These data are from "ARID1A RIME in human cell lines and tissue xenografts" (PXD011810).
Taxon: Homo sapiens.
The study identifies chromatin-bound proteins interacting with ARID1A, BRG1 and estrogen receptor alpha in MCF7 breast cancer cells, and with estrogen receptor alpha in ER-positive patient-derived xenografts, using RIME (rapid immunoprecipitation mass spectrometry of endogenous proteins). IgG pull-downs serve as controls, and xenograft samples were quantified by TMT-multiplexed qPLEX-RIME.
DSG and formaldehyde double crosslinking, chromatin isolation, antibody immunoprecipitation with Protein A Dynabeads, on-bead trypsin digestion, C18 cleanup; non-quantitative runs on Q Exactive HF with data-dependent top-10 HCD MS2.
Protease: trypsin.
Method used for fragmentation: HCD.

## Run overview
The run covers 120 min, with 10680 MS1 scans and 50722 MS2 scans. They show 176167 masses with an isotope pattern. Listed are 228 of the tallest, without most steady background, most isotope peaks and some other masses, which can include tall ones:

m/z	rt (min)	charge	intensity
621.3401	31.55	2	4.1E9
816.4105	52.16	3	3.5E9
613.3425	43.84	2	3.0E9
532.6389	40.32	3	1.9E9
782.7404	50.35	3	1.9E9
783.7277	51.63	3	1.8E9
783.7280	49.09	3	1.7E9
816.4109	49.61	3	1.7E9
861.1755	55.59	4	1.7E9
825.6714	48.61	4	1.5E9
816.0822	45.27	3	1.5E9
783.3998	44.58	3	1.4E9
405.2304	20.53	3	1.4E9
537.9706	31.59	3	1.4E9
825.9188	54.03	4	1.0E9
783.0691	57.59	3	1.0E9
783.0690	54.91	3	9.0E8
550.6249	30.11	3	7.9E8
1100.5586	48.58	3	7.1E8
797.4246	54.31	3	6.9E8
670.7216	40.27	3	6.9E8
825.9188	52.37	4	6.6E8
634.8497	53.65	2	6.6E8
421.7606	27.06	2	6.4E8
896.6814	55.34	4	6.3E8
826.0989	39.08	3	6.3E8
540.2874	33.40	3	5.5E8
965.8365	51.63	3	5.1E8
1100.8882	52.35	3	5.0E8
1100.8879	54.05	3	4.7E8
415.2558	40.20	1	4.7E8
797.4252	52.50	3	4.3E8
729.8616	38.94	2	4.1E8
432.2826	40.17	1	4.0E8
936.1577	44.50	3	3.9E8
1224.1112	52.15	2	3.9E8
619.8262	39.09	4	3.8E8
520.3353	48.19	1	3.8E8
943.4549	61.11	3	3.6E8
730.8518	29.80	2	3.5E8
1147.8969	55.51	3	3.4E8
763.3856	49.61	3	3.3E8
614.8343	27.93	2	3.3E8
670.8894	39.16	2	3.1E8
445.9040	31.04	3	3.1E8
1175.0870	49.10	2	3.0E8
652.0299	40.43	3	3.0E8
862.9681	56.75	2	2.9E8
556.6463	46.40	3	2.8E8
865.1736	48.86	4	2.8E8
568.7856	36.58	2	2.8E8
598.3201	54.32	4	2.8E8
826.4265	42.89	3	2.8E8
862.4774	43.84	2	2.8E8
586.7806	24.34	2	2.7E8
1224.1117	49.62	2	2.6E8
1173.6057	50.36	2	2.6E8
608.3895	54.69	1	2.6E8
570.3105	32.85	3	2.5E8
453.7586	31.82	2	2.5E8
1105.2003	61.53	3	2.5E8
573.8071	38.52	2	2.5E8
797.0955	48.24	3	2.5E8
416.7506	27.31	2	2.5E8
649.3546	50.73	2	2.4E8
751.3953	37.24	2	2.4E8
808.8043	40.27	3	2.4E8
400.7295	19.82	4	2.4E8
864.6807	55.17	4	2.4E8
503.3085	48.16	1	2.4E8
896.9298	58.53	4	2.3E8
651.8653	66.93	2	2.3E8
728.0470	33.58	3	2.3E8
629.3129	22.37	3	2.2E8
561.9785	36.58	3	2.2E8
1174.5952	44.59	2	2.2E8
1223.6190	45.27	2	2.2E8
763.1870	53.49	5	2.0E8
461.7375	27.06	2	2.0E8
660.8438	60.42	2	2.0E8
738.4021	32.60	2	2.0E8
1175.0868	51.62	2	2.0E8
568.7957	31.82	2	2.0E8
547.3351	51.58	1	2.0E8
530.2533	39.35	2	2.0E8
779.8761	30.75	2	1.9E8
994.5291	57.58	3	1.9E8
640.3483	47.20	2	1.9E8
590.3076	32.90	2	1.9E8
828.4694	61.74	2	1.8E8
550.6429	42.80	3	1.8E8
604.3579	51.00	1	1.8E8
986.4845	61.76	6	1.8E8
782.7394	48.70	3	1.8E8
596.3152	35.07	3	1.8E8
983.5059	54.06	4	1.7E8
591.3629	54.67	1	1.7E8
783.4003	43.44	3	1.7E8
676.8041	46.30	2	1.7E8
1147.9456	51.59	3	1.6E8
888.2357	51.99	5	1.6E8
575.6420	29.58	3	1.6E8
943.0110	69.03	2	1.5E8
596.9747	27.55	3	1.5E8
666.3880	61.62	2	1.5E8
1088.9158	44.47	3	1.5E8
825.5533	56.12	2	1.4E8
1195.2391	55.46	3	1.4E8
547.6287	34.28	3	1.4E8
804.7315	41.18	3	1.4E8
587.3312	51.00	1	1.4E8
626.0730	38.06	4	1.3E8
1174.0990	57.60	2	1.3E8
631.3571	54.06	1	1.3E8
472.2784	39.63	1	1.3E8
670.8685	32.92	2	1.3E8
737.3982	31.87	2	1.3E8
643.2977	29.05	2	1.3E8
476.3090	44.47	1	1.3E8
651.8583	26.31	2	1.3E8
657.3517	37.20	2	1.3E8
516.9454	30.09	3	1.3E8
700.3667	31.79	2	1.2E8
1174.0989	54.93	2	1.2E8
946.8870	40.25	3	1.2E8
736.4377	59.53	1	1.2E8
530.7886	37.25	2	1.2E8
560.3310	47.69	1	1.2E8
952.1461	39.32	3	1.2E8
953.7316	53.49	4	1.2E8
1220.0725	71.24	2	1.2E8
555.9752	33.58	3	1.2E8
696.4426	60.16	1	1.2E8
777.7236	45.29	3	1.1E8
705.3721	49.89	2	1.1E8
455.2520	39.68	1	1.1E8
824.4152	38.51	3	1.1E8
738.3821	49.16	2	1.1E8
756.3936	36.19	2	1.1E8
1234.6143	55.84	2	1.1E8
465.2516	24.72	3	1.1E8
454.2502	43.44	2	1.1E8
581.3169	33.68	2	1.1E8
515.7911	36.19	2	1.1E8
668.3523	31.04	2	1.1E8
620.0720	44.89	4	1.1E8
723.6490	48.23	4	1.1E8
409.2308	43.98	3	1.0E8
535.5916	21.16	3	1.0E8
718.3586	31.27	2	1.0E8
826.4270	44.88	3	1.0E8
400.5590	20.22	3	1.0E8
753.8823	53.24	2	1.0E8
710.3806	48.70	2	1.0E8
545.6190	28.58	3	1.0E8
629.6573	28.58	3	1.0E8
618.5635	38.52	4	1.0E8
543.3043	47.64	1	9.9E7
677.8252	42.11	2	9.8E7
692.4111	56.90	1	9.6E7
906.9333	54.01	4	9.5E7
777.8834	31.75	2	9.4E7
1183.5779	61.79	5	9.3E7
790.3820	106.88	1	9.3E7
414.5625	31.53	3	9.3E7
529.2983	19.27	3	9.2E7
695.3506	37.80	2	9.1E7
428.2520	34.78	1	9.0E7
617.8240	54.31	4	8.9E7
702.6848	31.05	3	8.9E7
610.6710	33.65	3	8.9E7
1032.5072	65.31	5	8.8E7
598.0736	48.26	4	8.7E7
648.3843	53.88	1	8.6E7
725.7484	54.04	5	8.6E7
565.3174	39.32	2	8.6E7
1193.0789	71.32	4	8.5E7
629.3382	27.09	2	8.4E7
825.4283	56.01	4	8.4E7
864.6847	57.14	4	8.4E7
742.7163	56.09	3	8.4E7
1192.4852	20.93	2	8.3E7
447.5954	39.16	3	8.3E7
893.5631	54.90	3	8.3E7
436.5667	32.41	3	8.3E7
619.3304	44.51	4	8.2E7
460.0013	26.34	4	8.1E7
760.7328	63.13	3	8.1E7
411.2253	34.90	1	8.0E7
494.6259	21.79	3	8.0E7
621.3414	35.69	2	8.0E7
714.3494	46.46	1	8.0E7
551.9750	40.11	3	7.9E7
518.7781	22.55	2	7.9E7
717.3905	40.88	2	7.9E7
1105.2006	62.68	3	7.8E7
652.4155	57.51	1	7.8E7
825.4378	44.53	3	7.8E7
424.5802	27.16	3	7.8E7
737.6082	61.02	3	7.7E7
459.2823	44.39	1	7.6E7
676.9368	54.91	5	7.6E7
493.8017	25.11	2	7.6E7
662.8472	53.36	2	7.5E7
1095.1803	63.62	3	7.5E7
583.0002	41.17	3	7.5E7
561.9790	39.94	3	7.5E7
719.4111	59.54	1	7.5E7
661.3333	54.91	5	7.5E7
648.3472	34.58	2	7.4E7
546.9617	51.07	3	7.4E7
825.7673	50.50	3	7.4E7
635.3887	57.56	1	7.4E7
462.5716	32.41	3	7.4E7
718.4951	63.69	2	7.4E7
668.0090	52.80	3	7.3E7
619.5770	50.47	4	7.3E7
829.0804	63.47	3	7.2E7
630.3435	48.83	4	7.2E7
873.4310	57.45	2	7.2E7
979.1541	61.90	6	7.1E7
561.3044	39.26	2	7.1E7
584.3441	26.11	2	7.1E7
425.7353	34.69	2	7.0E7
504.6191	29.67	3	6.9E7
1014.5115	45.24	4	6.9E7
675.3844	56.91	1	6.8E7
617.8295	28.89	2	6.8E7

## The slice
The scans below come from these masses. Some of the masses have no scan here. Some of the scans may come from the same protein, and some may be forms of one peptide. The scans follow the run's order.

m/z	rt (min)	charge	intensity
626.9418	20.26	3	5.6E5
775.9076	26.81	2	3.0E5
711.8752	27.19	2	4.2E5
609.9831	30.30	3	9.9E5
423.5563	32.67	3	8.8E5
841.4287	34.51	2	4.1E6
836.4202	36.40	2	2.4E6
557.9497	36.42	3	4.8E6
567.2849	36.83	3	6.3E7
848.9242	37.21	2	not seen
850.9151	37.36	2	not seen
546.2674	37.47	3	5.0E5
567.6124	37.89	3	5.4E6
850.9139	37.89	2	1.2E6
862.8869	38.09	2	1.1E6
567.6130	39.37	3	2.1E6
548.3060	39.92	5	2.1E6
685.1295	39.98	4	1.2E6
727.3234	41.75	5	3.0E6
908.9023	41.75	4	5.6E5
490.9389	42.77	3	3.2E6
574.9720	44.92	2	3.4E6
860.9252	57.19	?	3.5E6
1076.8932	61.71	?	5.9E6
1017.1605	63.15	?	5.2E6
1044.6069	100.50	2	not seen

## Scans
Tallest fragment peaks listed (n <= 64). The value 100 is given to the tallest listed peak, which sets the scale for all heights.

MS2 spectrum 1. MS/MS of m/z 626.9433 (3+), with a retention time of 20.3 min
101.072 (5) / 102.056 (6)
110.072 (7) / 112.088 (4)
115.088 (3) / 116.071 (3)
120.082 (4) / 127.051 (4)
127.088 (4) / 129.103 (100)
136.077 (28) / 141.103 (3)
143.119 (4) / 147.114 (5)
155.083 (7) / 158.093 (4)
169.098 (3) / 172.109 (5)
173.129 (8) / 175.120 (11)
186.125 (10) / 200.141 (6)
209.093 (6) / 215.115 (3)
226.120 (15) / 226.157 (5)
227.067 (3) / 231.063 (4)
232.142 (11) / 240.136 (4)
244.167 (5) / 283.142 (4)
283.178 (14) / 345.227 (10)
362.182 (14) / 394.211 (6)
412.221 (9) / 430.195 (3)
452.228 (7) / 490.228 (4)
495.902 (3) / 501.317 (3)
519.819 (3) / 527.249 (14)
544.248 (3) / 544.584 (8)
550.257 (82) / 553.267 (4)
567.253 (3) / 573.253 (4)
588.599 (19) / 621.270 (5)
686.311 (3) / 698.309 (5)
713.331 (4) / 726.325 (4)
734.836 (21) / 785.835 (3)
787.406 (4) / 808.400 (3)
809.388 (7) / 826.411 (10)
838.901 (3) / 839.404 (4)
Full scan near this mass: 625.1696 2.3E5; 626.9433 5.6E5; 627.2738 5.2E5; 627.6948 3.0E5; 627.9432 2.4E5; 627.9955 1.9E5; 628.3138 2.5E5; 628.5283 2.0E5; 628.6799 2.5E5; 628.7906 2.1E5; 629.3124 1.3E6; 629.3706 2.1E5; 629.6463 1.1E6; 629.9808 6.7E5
Proposed sequence: DDYPSRGYSDRDGYGR
Conf.: 90%
Lower-ranked matches: none in contention
Peak annotations:
- 112.088: imm. R-NH3
- 136.077: imm. Y
- 158.093: y1-NH3
- 175.120: y1
- 215.115: y2-NH3
- 231.063: b2
- 232.142: y2
- 362.182: y6²⁺
- 452.228: y4
- 495.902: y13³⁺
- 550.257: y14³⁺
- 567.253: y5
- 573.253: y10²⁺
- 588.599: y15³⁺
- 621.270: precursor-NH3³⁺
- 686.311: y12-NH3²⁺
- 734.836: y13-NH3²⁺

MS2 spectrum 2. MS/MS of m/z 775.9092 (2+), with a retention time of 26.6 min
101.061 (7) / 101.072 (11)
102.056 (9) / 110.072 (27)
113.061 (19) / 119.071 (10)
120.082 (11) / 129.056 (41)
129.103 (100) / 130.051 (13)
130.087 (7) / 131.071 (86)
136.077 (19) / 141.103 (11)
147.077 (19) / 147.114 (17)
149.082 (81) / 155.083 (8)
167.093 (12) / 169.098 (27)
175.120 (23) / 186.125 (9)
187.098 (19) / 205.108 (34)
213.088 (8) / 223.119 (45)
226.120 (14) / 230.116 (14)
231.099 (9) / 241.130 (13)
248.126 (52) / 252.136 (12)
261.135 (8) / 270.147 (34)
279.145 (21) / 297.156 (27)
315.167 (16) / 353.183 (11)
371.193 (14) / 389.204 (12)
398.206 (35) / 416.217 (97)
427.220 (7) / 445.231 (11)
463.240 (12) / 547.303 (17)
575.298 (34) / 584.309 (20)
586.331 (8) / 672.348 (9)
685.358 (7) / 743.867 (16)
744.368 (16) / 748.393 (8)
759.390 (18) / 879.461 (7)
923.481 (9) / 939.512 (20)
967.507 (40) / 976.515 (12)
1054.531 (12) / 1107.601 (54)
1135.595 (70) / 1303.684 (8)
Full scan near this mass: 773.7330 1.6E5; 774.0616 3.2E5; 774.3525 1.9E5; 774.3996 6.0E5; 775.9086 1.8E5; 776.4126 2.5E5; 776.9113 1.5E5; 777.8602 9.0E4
Proposed sequence: RPSYAPPPTPAPATQ
Conf.: 99%
Lower-ranked matches: none in contention
Peak annotations:
- 101.072: imm. Q
- 130.051: y1-NH3
- 136.077: imm. Y
- 147.077: y1
- 230.116: y2-H2O
- 231.099: y2-NH3
- 248.126: y2
- 252.136: int TPA-H2O
- 270.147: int TPA
- 398.206: y4-H2O
- 416.217: y4
- 547.303: a5
- 575.298: b5
- 584.309: y6
- 672.348: b6
- 685.358: y7
- 879.461: y9
- 939.512: a9
- 967.507: b9
- 976.515: y10
- 1107.601: a11
- 1135.595: b11
- 1303.684: b13

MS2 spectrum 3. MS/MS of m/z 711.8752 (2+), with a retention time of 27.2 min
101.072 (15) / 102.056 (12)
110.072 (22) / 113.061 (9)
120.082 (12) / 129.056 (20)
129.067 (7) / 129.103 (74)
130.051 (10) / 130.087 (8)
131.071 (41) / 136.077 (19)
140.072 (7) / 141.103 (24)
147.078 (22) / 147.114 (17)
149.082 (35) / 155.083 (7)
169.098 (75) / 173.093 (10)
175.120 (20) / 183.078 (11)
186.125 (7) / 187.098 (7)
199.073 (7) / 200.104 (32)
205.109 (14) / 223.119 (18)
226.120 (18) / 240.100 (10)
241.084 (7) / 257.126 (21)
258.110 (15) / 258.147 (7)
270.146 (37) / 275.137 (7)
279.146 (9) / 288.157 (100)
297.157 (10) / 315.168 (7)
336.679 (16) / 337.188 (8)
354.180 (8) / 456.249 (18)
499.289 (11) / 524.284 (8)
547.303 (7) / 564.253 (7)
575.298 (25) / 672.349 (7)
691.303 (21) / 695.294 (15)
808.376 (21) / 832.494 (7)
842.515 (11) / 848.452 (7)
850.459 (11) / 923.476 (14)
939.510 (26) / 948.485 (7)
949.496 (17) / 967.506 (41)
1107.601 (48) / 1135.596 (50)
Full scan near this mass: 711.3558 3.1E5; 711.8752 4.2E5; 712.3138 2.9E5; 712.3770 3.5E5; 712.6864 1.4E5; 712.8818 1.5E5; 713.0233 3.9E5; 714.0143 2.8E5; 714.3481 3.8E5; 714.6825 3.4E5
Compared with scan 2, this peptide measures about 128.07 Da lighter. Recurring here: that scan's b5, b6, b9 and b11. Shifted by that mass: that scan's y4 to 288.157 (y3 here), y6 to 456.249 (y5 here), y10 to 848.452 (y9 here).
Proposed sequence: RPSYAPPPTPAPAT
Conf.: 75%
Lower-ranked matches: something unlisted 25%
Peak annotations:
- 102.056: y1-H2O
- 136.077: imm. Y
- 173.093: y2-H2O
- 270.146: y3-H2O
- 288.157: y3
- 337.188: int PAPA
- 456.249: y5
- 547.303: a5
- 575.298: b5
- 672.349: b6
- 848.452: y9
- 939.510: a9
- 949.496: b9-H2O
- 967.506: b9
- 1107.601: a11
- 1135.596: b11

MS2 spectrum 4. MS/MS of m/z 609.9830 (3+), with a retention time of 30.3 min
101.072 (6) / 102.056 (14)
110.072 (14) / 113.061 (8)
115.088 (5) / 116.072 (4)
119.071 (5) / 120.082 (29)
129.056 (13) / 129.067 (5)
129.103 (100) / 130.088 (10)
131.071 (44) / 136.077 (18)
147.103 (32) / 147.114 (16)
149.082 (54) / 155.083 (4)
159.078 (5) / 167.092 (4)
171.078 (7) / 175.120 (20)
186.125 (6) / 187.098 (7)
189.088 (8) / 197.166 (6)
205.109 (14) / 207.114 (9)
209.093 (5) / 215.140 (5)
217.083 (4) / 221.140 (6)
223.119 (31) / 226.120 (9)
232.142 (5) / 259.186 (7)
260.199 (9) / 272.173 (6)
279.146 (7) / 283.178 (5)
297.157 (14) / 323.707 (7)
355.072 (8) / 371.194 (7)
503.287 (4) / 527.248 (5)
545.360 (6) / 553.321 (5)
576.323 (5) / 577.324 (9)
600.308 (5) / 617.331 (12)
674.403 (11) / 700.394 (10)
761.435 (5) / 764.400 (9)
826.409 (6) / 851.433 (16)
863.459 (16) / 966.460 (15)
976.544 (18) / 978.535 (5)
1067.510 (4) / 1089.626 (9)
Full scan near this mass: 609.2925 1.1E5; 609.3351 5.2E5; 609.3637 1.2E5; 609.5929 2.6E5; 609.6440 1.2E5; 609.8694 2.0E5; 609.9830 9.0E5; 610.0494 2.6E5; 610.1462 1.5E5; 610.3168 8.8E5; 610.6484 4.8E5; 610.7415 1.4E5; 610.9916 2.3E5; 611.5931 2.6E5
Proposed sequence: RKFLESTDSFNNELK
Conf.: 99%
Lower-ranked matches: none in contention
Peak annotations:
- 102.056: imm. E
- 120.082: imm. F
- 129.103: y1-H2O
- 130.088: y1-NH3
- 147.114: y1
- 260.199: y2
- 503.287: y4
- 545.360: b4
- 600.308: y5-NH3
- 617.331: y5
- 674.403: b5
- 761.435: b6
- 764.400: y6
- 851.433: y7
- 966.460: y8
- 1067.510: y9

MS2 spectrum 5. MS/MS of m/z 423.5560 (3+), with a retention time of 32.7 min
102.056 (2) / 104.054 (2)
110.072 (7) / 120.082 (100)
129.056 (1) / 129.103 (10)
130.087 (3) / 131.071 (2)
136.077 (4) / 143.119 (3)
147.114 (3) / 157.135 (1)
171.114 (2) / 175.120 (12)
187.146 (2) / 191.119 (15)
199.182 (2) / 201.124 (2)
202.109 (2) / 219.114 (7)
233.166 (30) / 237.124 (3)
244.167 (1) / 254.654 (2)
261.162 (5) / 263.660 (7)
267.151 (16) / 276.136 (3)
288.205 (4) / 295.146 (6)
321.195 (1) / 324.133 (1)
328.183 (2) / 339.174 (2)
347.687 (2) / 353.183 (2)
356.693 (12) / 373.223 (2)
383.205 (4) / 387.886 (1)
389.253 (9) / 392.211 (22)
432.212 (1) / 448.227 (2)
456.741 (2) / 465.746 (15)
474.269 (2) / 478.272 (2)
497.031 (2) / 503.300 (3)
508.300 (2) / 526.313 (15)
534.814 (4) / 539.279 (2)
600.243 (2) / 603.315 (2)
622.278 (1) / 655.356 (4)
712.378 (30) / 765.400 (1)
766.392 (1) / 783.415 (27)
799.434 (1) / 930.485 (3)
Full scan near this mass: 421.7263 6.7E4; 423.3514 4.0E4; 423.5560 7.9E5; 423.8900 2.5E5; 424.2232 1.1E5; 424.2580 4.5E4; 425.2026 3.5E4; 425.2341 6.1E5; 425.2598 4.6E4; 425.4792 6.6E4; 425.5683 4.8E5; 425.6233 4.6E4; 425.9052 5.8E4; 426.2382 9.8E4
Proposed sequence: QAEEREHTLR
Conf.: 90%
Lower-ranked matches: none in contention
Peak annotations:
- 102.056: imm. E
- 110.072: imm. H
- 175.120: y1
- 254.654: y4-H2O²⁺
- 263.660: y4²⁺
- 288.205: y2
- 328.183: y5²⁺
- 389.253: y3
- 508.300: y4-H2O
- 526.313: y4
- 655.356: y5

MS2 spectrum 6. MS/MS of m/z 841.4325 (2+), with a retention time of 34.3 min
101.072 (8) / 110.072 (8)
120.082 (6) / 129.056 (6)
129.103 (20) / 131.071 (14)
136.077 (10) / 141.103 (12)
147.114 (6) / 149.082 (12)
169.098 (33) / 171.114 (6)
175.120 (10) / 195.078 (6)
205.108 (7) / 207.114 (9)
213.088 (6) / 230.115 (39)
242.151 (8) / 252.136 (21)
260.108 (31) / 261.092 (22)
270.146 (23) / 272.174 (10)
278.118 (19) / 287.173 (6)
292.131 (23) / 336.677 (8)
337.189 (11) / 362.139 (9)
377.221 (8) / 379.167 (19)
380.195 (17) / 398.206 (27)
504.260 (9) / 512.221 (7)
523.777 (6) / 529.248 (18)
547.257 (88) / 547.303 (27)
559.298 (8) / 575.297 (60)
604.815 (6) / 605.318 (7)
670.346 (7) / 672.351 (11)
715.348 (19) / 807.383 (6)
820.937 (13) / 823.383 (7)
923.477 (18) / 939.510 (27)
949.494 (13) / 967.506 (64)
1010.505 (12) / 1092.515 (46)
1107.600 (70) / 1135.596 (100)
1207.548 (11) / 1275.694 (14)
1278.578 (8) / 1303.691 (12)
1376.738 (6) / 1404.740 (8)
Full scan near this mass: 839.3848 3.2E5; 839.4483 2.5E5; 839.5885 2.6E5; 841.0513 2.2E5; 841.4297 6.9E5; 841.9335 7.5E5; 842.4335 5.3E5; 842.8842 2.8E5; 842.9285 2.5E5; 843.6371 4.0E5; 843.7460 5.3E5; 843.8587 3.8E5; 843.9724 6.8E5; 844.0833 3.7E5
Relative to scan 2, the neutral mass is about 131.05 Da heavier. The peaks in common include scan 2's b5, b6, b9, b11 and b13. Moved by the same mass: that scan's y1 to 278.118 (y2 here), y2 to 379.167 (y3 here), y4 to 547.257 (y5 here), y6 to 715.348 (y7 here), y9 to 1010.505 (y10 here).
Proposed sequence: RPSYAPPPTPAPATQM
Conf.: 90%
Lower-ranked matches: none in contention
Peak annotations:
- 101.072: imm. Q
- 136.077: imm. Y
- 141.103: int AP-CO
- 169.098: int AP
- 230.115: int TQ
- 252.136: int TPA-H2O
- 260.108: y2-H2O
- 261.092: y2-NH3
- 270.146: int TPA
- 278.118: y2
- 337.189: int PAPA
- 362.139: y3-NH3
- 379.167: y3
- 398.206: int PATQ
- 504.260: b4
- 523.777: b10-H2O²⁺
- 529.248: y5-H2O
- 547.257: y5
- 547.303: a5
- 559.298: b11-H2O²⁺
- 575.297: b5
- 672.351: b6
- 715.348: y7
- 939.510: a9
- 949.494: b9-H2O
- 967.506: b9
- 1010.505: y10
- 1107.600: a11
- 1135.596: b11
- 1275.694: a13
- 1303.691: b13
- 1376.738: a14
- 1404.740: b14

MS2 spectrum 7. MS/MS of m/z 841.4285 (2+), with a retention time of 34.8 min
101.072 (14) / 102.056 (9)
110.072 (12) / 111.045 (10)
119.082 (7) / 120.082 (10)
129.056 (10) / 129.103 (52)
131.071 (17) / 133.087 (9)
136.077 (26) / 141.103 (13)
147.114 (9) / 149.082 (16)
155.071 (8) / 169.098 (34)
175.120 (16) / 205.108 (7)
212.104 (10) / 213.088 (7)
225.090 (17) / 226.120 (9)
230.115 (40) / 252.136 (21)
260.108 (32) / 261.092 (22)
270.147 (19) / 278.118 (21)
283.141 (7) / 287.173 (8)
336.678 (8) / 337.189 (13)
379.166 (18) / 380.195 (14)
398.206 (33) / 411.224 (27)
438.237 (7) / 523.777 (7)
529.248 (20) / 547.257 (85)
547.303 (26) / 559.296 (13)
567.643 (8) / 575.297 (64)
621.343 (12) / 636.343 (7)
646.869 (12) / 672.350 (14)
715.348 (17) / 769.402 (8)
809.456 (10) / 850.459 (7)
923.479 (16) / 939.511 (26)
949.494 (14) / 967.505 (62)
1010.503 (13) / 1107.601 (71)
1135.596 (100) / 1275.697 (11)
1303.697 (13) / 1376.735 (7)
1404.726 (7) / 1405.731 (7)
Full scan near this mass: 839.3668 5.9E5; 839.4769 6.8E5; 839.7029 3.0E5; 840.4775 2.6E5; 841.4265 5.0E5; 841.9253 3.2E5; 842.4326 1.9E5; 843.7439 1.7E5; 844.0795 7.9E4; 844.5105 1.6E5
The same precursor as scan 6. Shared peaks include that scan's b11, b13, b14, y2, y3, y5, y7 and y10.
Proposed sequence: RPSYAPPPTPAPATQM
Conf.: 90%
Lower-ranked matches: none in contention
Peak annotations:
- 101.072: imm. Q
- 136.077: imm. Y
- 141.103: int AP-CO
- 169.098: int AP
- 212.104: int TQ-H2O
- 230.115: int TQ
- 252.136: int TPA-H2O
- 260.108: y2-H2O
- 261.092: y2-NH3
- 270.147: int TPA
- 278.118: y2
- 337.189: int PAPA
- 379.166: y3
- 398.206: int PATQ
- 438.237: int PAPAT
- 523.777: b10-H2O²⁺
- 529.248: y5-H2O
- 547.257: y5
- 547.303: a5
- 559.296: b11-H2O²⁺
- 575.297: b5
- 672.350: b6
- 715.348: y7
- 769.402: b7
- 939.511: a9
- 949.494: b9-H2O
- 967.505: b9
- 1010.503: y10
- 1107.601: a11
- 1135.596: b11
- 1275.697: a13
- 1303.697: b13
- 1376.735: a14
- 1404.726: b14
- 1405.731: b14 13C

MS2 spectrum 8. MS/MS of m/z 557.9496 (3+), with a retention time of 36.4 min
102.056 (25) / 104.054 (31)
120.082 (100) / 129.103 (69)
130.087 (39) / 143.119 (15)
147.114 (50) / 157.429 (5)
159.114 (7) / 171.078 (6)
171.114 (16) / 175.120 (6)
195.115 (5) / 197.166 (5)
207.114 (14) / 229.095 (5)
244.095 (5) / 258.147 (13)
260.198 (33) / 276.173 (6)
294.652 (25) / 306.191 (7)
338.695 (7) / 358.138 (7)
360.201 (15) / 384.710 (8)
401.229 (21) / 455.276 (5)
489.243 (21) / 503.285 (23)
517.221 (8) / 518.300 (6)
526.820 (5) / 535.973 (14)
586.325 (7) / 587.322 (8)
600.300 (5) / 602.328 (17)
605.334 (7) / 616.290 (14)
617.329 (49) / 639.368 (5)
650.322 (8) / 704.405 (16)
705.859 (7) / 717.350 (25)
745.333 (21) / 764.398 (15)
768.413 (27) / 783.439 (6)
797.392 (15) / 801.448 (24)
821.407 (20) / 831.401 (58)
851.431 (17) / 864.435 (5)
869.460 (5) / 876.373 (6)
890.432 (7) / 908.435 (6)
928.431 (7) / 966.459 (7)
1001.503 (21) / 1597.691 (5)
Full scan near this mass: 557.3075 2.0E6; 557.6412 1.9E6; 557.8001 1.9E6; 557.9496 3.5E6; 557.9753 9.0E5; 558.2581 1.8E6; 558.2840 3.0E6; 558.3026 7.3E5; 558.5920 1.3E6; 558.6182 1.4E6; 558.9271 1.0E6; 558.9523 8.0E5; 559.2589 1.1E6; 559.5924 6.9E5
Compared with scan 4, this peptide measures about 156.10 Da lighter. Recurring here: scan 4's y1, y2, y4, y5, y6, y7 and y8. Moved by the same mass: that scan's b5 to 518.300 (b4 here), b6 to 605.334 (b5 here).
Proposed sequence: KFLESTDSFNNELK
Conf.: 99%
Lower-ranked matches: none in contention
Peak annotations:
- 102.056: imm. E
- 120.082: imm. F
- 129.103: y1-H2O
- 130.087: y1-NH3
- 147.114: y1
- 260.198: y2
- 276.173: b2
- 358.138: int NNE
- 503.285: y4
- 518.300: b4
- 587.322: b5-H2O
- 600.300: y5-NH3
- 605.334: b5
- 617.329: y5
- 764.398: y6
- 821.407: b7
- 851.431: y7
- 890.432: b8-H2O
- 908.435: b8
- 966.459: y8
Likely co-fragmented peptide: MDRNVEMFM(ox)NIEK [z=3] - b4 517.221, b5 616.290, y5 650.322, b6 745.333, y6 797.392, b7 876.373, y7 928.431

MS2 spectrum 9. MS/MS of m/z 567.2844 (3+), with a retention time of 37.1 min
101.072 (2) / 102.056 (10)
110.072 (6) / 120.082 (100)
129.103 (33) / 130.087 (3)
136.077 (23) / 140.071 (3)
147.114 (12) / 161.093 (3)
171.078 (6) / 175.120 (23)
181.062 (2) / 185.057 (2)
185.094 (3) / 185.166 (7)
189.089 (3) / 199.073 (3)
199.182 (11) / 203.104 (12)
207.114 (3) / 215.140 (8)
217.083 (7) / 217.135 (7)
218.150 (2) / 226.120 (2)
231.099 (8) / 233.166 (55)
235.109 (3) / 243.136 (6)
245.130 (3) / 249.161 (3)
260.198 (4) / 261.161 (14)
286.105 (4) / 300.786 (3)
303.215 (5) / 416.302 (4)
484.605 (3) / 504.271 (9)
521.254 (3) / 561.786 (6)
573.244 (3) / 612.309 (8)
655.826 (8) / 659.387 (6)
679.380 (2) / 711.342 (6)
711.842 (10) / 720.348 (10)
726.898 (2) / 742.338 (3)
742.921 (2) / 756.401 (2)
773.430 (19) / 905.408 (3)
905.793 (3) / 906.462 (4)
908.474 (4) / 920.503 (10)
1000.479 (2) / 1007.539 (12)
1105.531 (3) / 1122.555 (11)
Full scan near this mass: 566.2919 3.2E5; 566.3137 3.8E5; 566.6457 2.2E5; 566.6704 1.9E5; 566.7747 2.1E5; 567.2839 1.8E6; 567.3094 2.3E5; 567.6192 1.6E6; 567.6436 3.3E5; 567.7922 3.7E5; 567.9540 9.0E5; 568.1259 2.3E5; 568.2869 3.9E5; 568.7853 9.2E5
Proposed sequence: FLESTDSFNNELKR
Conf.: 99%
Lower-ranked matches: none in contention
Peak annotations:
- 102.056: imm. E
- 120.082: imm. F
- 161.093: int ST-CO
- 171.078: int ST-H2O
- 175.120: y1
- 189.089: int ST
- 199.073: int ES-H2O
- 207.114: int SF-CO
- 215.140: int LE-CO
- 217.083: int ES
- 233.166: a2
- 235.109: int SF
- 243.136: int LE
- 261.161: b2
- 303.215: y2
- 416.302: y3
- 504.271: y8²⁺
- 561.786: y9²⁺
- 612.309: y10²⁺
- 655.826: y11²⁺
- 659.387: y5
- 711.342: y12-H2O²⁺
- 711.842: y12-NH3²⁺
- 720.348: y12²⁺
- 756.401: y6-NH3
- 773.430: y6
- 920.503: y7
- 1007.539: y8
- 1105.531: y9-NH3
- 1122.555: y9

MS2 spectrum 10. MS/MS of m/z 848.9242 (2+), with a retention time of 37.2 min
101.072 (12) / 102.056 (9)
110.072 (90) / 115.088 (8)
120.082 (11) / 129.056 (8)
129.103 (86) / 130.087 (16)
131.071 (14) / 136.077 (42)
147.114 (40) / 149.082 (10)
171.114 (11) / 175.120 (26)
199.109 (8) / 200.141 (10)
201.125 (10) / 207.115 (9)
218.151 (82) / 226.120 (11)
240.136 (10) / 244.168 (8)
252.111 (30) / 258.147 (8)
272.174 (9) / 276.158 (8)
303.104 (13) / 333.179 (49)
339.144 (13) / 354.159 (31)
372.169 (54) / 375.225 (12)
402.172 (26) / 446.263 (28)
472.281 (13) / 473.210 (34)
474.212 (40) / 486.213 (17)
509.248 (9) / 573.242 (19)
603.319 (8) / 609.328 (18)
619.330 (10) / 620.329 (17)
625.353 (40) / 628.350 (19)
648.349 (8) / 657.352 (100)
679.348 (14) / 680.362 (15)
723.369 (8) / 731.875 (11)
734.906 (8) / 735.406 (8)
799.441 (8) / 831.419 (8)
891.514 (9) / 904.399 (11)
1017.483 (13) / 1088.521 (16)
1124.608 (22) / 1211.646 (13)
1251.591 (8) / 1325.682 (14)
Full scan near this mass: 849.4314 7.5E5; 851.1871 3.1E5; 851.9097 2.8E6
Proposed sequence: AYHNSPAYLAYIN(deam)AK
Conf.: 99%
Lower-ranked matches: none in contention
Peak annotations:
- 110.072: imm. H
- 129.103: y1-H2O
- 130.087: y1-NH3
- 136.077: imm. Y
- 147.114: y1
- 200.141: y2-H2O
- 201.125: y2-NH3
- 207.115: a2
- 218.151: y2
- 252.111: int HN
- 333.179: y3
- 339.144: int HNS
- 354.159: b3-H2O
- 372.169: b3
- 446.263: y4
- 486.213: b4
- 509.248: b9²⁺
- 573.242: b5
- 609.328: y5
- 679.348: int PAYLAY
- 680.362: y6
- 723.369: y13-NH3²⁺
- 731.875: y13²⁺
- 904.399: b8
- 1017.483: b9
- 1088.521: b10
- 1124.608: y10
- 1211.646: y11
- 1251.591: b11
- 1325.682: y12

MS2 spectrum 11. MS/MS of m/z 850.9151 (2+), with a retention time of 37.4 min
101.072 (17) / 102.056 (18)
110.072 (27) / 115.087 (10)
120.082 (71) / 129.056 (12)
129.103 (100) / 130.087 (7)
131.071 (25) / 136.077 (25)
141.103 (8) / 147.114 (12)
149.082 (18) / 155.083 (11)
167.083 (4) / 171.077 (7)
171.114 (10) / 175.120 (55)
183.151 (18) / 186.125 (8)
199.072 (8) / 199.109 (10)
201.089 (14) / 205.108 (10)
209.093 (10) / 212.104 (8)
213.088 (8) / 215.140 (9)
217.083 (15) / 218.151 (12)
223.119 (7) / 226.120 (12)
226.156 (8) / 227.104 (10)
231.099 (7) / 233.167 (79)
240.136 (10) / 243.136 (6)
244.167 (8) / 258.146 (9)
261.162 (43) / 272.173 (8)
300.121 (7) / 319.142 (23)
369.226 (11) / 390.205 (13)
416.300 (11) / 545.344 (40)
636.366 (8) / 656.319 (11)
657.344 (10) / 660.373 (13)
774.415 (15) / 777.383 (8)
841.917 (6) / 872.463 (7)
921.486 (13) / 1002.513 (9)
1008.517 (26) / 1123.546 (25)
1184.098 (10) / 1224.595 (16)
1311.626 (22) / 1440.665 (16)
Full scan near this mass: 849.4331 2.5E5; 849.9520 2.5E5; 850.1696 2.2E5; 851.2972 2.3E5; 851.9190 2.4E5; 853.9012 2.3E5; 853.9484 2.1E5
Relative to scan 9, this peptide measures about 0.98 Da heavier. Recurring here: scan 9's b2, y1 and y3. Shifted by that mass: scan 9's y5 to 660.373, y6 to 774.415, y7 to 921.486, y8 to 1008.517, y9 to 1123.546.
Proposed sequence: FLESTDSFNN(deam)ELKR
Conf.: 99%
Lower-ranked matches: none in contention
Peak annotations:
- 102.056: imm. E
- 120.082: imm. F
- 175.120: y1
- 199.072: int ES-H2O
- 215.140: int LE-CO
- 217.083: int ES
- 233.167: a2
- 243.136: int LE
- 261.162: b2
- 390.205: b3
- 416.300: y3
- 545.344: y4
- 656.319: y11²⁺
- 660.373: y5
- 774.415: y6
- 777.383: y13²⁺
- 841.917: precursor-H2O²⁺
- 921.486: y7
- 1008.517: y8
- 1123.546: y9
- 1224.595: y10
- 1311.626: y11
- 1440.665: y12

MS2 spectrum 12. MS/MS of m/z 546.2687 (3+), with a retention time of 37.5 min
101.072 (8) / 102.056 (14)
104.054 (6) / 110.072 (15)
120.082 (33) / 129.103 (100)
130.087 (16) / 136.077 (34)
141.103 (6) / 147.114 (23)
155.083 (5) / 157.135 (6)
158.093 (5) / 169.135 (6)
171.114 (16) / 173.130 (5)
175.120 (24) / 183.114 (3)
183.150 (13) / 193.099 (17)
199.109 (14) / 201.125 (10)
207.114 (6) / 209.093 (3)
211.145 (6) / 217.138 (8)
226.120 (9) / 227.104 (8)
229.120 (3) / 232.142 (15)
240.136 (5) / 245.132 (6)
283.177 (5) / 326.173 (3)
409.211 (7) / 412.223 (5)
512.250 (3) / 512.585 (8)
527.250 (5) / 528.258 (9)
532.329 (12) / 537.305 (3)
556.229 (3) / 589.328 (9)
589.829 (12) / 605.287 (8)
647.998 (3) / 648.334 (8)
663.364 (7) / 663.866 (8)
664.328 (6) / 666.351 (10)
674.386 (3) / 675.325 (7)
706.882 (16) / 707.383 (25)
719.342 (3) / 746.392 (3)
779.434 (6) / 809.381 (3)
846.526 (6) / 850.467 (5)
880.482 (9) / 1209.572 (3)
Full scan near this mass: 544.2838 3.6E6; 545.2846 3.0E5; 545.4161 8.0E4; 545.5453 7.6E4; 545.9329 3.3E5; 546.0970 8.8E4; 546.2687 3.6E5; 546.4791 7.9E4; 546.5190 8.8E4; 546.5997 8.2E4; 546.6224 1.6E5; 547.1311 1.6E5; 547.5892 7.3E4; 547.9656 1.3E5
Proposed sequence: TPEVDDEALEKFDK isolated at M+1
Conf.: 90%
Lower-ranked matches: none in contention
Peak annotations:
- 102.056: imm. E
- 120.082: imm. F
- 129.103: y1-H2O
- 130.087: y1-NH3
- 147.114: y1
- 171.114: a2
- 199.109: b2
- 326.173: int PEV
- 409.211: y3
- 512.250: y13³⁺
- 512.585: y13³⁺ 13C
- 537.305: y4
- 556.229: int PEVDD
- 605.287: y10²⁺
- 648.334: y5-H2O
- 666.351: y5
- 719.342: y12²⁺
- 779.434: y6
- 850.467: y7
- 1209.572: y10

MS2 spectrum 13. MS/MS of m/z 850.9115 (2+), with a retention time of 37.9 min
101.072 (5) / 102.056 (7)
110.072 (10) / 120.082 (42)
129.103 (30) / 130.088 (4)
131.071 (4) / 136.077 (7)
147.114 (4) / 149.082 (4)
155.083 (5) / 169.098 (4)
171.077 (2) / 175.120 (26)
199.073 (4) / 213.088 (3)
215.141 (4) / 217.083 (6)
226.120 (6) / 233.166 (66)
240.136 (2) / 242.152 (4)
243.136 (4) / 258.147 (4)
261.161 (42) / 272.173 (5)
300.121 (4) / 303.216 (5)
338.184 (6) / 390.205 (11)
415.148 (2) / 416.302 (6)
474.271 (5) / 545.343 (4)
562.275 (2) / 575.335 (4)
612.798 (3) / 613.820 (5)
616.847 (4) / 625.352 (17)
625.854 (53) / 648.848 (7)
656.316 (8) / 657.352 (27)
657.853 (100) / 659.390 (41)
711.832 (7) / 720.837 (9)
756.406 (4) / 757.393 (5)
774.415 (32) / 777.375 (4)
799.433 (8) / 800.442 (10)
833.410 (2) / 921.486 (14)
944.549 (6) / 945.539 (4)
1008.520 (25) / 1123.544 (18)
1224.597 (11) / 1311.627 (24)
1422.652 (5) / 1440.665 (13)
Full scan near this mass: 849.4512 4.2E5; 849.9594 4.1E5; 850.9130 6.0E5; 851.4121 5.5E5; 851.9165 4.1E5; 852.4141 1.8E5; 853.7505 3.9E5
The same precursor as scan 11. A modification may sit on another residue here, which would move the fragments between the two sites. Shared peaks include scan 11's y7, y8, y9, y10, y11, y11²⁺, y12 and y13²⁺.
Proposed sequence: FLESTDSFN(deam)NELKR
Conf.: 95%
Lower-ranked matches: none in contention
Peak annotations:
- 102.056: imm. E
- 120.082: imm. F
- 175.120: y1
- 199.073: int ES-H2O
- 215.141: int LE-CO
- 217.083: int ES
- 233.166: a2
- 243.136: int LE
- 261.161: b2
- 303.216: y2
- 390.205: b3
- 416.302: y3
- 545.343: y4
- 562.275: y9²⁺
- 612.798: y10²⁺
- 656.316: y11²⁺
- 659.390: y5
- 711.832: y12-H2O²⁺
- 720.837: y12²⁺
- 756.406: y6-H2O
- 757.393: y6-NH3
- 774.415: y6
- 777.375: y13²⁺
- 921.486: y7
- 1008.520: y8
- 1123.544: y9
- 1224.597: y10
- 1311.627: y11
- 1422.652: y12-H2O
- 1440.665: y12

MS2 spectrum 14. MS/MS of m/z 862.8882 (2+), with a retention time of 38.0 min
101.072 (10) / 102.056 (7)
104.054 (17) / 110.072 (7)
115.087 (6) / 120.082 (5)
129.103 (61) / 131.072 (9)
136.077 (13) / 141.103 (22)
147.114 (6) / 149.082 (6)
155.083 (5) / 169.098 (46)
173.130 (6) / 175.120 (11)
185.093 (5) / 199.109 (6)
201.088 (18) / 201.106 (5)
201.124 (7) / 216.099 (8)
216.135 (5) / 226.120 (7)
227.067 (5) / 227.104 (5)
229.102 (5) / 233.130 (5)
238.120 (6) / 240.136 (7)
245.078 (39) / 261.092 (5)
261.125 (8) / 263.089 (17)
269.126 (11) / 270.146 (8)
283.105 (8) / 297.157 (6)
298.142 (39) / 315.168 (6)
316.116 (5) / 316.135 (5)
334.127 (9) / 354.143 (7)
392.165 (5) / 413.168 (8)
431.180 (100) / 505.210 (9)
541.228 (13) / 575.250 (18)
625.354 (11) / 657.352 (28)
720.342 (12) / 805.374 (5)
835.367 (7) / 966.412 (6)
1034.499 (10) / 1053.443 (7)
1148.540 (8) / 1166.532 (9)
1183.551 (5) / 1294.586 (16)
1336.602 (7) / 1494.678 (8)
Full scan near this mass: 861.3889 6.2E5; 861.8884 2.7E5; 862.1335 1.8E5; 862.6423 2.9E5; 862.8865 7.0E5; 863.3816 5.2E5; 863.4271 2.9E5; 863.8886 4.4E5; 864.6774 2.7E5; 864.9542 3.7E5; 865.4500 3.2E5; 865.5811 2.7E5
Proposed sequence: MEKGEPYMSIQPAED
Conf.: 99%
Lower-ranked matches: none in contention
Peak annotations:
- 101.072: imm. Q
- 102.056: imm. E
- 104.054: imm. M
- 136.077: imm. Y
- 245.078: y2-H2O
- 261.092: b2
- 263.089: y2
- 297.157: int QPA
- 298.142: int PAE
- 315.168: int EKG
- 316.116: y3-H2O
- 334.127: y3
- 392.165: int PYM
- 413.168: y4-H2O
- 431.180: y4
- 541.228: y5-H2O
- 575.250: b5
- 720.342: int PYMSIQ
- 835.367: b7
- 966.412: b8
- 1053.443: b9
- 1166.532: b10
- 1294.586: b11

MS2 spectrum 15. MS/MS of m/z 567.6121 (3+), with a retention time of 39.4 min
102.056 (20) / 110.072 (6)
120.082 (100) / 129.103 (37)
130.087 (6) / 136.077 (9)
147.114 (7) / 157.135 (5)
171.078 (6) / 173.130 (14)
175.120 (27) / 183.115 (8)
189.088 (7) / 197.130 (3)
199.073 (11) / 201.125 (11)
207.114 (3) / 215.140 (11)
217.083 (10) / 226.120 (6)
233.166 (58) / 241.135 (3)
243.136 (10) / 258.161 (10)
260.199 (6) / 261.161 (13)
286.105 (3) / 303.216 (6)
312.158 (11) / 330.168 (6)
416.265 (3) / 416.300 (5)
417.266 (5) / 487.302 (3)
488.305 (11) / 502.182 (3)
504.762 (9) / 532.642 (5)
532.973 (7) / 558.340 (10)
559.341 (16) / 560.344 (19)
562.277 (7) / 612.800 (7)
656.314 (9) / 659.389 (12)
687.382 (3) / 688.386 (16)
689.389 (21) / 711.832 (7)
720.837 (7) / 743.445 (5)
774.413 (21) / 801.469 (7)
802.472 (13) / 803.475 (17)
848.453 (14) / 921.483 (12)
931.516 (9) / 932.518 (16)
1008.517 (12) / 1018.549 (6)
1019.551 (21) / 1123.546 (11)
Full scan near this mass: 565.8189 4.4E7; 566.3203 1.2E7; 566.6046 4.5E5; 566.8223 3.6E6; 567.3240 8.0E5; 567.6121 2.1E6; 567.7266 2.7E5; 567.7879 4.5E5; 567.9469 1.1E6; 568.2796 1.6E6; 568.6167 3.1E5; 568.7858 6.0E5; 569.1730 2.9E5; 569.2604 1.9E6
Same neutral mass as scan 11, in a different charge state, but 2 min later. A modification may sit on another residue here, which would move the fragments between the two sites. Recurring here: scan 11's b2, y1, y3, y6, y7, y8, y9 and y11²⁺.
Proposed sequence: FLESTDSFN(deam)NELKR
Conf.: 95%
Lower-ranked matches: none in contention
Peak annotations:
- 102.056: imm. E
- 120.082: imm. F
- 171.078: int ST-H2O
- 175.120: y1
- 189.088: int ST
- 199.073: int ES-H2O
- 215.140: int LE-CO
- 217.083: int ES
- 233.166: a2
- 243.136: int LE
- 261.161: b2
- 303.216: y2
- 312.158: int LES-H2O
- 330.168: int LES
- 416.300: y3
- 504.762: y8²⁺
- 562.277: y9²⁺
- 612.800: y10²⁺
- 656.314: y11²⁺
- 659.389: y5
- 711.832: y12-H2O²⁺
- 720.837: y12²⁺
- 774.413: y6
- 921.483: y7
- 1008.517: y8
- 1123.546: y9

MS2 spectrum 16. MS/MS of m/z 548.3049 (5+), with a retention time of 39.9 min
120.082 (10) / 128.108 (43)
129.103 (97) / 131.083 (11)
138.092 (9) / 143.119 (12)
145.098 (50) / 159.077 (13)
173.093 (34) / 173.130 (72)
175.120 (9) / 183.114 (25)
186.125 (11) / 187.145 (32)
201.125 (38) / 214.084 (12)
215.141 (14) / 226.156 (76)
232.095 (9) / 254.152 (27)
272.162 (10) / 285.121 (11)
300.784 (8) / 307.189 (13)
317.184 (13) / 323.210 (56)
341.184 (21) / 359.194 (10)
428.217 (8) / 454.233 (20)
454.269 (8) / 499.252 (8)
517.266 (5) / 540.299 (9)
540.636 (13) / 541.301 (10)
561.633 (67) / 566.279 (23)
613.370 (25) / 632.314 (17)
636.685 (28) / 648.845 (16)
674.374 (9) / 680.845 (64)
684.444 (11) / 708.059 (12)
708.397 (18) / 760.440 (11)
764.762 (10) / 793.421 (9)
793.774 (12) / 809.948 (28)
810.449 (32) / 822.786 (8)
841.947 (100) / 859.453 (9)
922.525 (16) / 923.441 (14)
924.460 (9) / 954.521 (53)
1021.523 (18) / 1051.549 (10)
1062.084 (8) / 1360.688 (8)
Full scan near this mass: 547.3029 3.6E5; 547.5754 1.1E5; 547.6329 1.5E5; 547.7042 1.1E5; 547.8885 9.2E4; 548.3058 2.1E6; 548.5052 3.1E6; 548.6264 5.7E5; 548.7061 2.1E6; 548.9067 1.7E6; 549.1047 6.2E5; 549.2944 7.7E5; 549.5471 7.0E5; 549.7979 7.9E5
Proposed sequence: VTASSGITIPKPPKPPDKPLM(ox)PYMR
Conf.: 98%
Lower-ranked matches: none in contention
Peak annotations:
- 131.083: int AS-CO
- 145.098: int TA-CO
- 159.077: int AS
- 173.093: int TA
- 173.130: a2
- 175.120: y1
- 183.114: b2-H2O
- 187.145: int IT-CO
- 201.125: b2
- 214.084: int SSG-H2O
- 215.141: int IT
- 226.156: int PK
- 232.095: int SSG
- 254.152: b3-H2O
- 272.162: b3
- 323.210: int PKP
- 341.184: b4-H2O
- 359.194: b4
- 428.217: b5-H2O
- 454.233: y11³⁺
- 454.269: int DKPL
- 561.633: y14³⁺
- 566.279: y4
- 632.314: y10²⁺
- 636.685: y16³⁺
- 648.845: y11-CH4SO²⁺
- 674.374: y17³⁺
- 680.845: y11²⁺
- 708.059: y18³⁺
- 708.397: y18³⁺ 13C
- 764.762: y20³⁺
- 793.421: y13²⁺
- 793.774: y21³⁺
- 809.948: y14-CH4SO²⁺
- 810.449: y14-CH4SO²⁺ 13C
- 822.786: y22³⁺
- 841.947: y14²⁺
- 859.453: y7-CH4SO
- 922.525: y16-CH4SO²⁺
- 954.521: y16²⁺
- 1051.549: y8
- 1360.688: y11

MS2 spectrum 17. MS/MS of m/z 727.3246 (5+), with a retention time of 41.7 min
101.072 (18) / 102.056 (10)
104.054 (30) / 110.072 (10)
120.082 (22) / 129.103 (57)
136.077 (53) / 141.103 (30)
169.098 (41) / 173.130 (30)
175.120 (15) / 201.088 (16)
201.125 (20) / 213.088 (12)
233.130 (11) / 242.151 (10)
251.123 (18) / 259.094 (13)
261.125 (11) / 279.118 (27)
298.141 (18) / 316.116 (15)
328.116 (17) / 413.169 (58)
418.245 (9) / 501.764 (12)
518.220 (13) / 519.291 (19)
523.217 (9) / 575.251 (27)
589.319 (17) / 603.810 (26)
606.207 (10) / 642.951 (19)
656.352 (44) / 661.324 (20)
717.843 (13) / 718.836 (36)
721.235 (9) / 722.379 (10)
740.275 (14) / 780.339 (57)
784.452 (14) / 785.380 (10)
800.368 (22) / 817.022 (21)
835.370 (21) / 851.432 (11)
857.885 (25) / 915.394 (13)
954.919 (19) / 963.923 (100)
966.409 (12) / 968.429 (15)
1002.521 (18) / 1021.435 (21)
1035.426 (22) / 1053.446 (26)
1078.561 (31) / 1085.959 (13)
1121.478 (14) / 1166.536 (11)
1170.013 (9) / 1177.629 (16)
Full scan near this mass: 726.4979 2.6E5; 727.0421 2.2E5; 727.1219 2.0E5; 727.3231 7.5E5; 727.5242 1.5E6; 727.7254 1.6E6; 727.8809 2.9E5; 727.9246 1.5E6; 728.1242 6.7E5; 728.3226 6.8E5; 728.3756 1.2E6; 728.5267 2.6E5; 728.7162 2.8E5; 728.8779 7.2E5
Relative to scan 14, the neutral mass is about 1907.82 Da heavier. The peaks in common include that scan's b5, b7, b8, b9 and b10.
Proposed sequence: MEKGEPYMSIQPAEDPDDYDDGFSMKHTATAR
Conf.: 99%
Lower-ranked matches: none in contention
Peak annotations:
- 101.072: imm. Q
- 102.056: imm. E
- 104.054: imm. M
- 110.072: imm. H
- 120.082: imm. F
- 136.077: imm. Y
- 141.103: int PA-CO
- 169.098: int PA
- 173.130: int SI-CO
- 175.120: y1
- 201.088: int AE
- 201.125: int SI
- 213.088: int DP
- 233.130: int PY-CO
- 242.151: int IQ
- 261.125: int PY
- 298.141: int PAE
- 316.116: int AED
- 328.116: int DPD
- 413.169: int PAED
- 418.245: y4
- 501.764: y9²⁺
- 518.220: b9-H2O²⁺
- 519.291: y5
- 575.251: b5
- 603.810: y11²⁺
- 606.207: int PDDYD
- 642.951: y17³⁺
- 656.352: y6
- 661.324: y12²⁺
- 718.836: y13²⁺
- 721.235: int PDDYDD
- 780.339: y21³⁺
- 784.452: y7
- 800.368: y14²⁺
- 835.370: b7
- 857.885: y15²⁺
- 915.394: y16²⁺
- 954.919: y17-H2O²⁺
- 963.923: y17²⁺
- 966.409: b8
- 1002.521: y9
- 1021.435: y18²⁺
- 1035.426: b9-H2O
- 1053.446: b9
- 1085.959: y19²⁺
- 1121.478: y20²⁺
- 1166.536: b10
- 1170.013: y21²⁺

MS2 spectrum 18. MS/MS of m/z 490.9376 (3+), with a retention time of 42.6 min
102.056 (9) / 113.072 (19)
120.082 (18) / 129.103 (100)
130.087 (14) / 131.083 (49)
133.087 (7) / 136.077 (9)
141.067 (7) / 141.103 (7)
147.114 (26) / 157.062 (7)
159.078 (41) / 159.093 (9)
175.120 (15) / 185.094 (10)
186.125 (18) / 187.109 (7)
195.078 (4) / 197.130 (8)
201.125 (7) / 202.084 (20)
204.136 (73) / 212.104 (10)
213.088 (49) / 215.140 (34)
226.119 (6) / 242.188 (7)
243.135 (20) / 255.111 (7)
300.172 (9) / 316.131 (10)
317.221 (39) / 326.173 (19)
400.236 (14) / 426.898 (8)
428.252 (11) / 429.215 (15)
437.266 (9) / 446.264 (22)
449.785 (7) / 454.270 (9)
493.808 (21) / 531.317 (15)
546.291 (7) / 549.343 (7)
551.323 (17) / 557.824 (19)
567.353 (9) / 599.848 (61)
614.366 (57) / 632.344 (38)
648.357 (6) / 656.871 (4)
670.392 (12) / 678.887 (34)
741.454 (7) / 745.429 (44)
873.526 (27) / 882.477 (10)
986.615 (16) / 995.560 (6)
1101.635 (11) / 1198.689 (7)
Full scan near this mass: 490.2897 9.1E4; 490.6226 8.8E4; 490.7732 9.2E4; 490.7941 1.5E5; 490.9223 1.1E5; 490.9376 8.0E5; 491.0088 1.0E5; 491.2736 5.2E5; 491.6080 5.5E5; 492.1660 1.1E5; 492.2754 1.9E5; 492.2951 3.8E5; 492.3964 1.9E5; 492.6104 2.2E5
Proposed sequence: ASNPDLKLWEIGK
Conf.: 99%
Lower-ranked matches: none in contention
Peak annotations:
- 102.056: imm. E
- 129.103: y1-H2O
- 130.087: y1-NH3
- 131.083: a2
- 141.067: b2-H2O
- 147.114: y1
- 159.078: b2
- 159.093: imm. W
- 185.094: int PD-CO
- 186.125: y2-H2O
- 187.109: y2-NH3
- 202.084: int SN
- 204.136: y2
- 212.104: int NP
- 213.088: int PD
- 215.140: int EI-CO
- 242.188: int LK
- 243.135: int EI
- 255.111: b3-H2O
- 300.172: int LW
- 316.131: int WE
- 317.221: y3
- 326.173: int PDL
- 400.236: y10³⁺
- 428.252: y4-H2O
- 429.215: int LWE
- 437.266: y7²⁺
- 446.264: y4
- 454.270: int PDLK
- 493.808: y8²⁺
- 551.323: y9²⁺
- 567.353: int PDLKL
- 599.848: y10²⁺
- 632.344: y5
- 648.357: y11-NH3²⁺
- 656.871: y11²⁺
- 745.429: y6
- 873.526: y7
- 986.615: y8
- 1101.635: y9
- 1198.689: y10

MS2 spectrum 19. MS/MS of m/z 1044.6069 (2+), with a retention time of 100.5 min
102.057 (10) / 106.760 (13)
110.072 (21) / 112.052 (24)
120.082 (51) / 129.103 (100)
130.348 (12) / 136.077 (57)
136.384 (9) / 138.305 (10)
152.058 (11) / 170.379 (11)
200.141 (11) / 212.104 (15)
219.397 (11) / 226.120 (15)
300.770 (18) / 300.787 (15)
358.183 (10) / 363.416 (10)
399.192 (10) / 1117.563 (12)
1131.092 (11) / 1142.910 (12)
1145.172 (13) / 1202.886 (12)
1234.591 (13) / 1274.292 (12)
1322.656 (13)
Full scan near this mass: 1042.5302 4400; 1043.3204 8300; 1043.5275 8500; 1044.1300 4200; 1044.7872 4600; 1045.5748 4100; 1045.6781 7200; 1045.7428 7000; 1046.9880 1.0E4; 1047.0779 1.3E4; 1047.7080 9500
Proposed sequence: unidentified

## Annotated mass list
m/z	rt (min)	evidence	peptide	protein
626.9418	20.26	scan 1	DDYPSRGYSDRDGYGR	RBMX
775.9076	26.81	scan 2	RPSYAPPPTPAPATQ	SMARCE1
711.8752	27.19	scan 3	RPSYAPPPTPAPAT (uncertain)	SMARCE1, if the peptide is right
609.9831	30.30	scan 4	RKFLESTDSFNNELK	SMARCE1
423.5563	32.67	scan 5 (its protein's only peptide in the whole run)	QAEEREHTLR	TRIOBP (rests on one peptide)
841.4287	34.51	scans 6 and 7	RPSYAPPPTPAPATQM	SMARCE1
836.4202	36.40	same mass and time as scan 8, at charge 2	KFLESTDSFNNELK	SMARCE1
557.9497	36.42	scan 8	KFLESTDSFNNELK	SMARCE1
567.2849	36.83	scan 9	FLESTDSFNNELKR	SMARCE1
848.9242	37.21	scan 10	AYHNSPAYLAYIN(deam)AK	SMARCE1
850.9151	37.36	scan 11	FLESTDSFNN(deam)ELKR	SMARCE1
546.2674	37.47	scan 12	TPEVDDEALEKFDK isolated at M+1	-
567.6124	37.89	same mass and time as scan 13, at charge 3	FLESTDSFN(deam)NELKR	SMARCE1
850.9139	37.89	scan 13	FLESTDSFN(deam)NELKR	SMARCE1
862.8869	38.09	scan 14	MEKGEPYMSIQPAED	SMARCE1
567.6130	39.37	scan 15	FLESTDSFN(deam)NELKR	SMARCE1
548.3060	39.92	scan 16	VTASSGITIPKPPKPPDKPLM(ox)PYMR	SMARCE1
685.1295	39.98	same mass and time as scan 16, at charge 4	VTASSGITIPKPPKPPDKPLM(ox)PYMR	SMARCE1
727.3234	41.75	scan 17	MEKGEPYMSIQPAEDPDDYDDGFSMKHTATAR	SMARCE1
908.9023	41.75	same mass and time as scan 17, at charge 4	MEKGEPYMSIQPAEDPDDYDDGFSMKHTATAR	SMARCE1
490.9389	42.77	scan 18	ASNPDLKLWEIGK	SMARCE1
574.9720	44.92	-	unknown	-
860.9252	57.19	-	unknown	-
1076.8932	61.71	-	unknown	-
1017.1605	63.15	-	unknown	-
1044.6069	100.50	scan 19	unknown	-

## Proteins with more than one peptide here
- Scans 2, 4, 6, 7, 8, 9, 10, 11, 13, 14, 15, 16, 17 and 18: 10 peptides of SWI/SNF-related matrix-associated actin-dependent regulator of chromatin subfamily E member 1 (SMARCE1, Q969G3). These scans cover residues 4-19, 51-75, 86-98, 132-146, 164-195 and 257-272 of its 411 residues. Scan 3 may belong here too.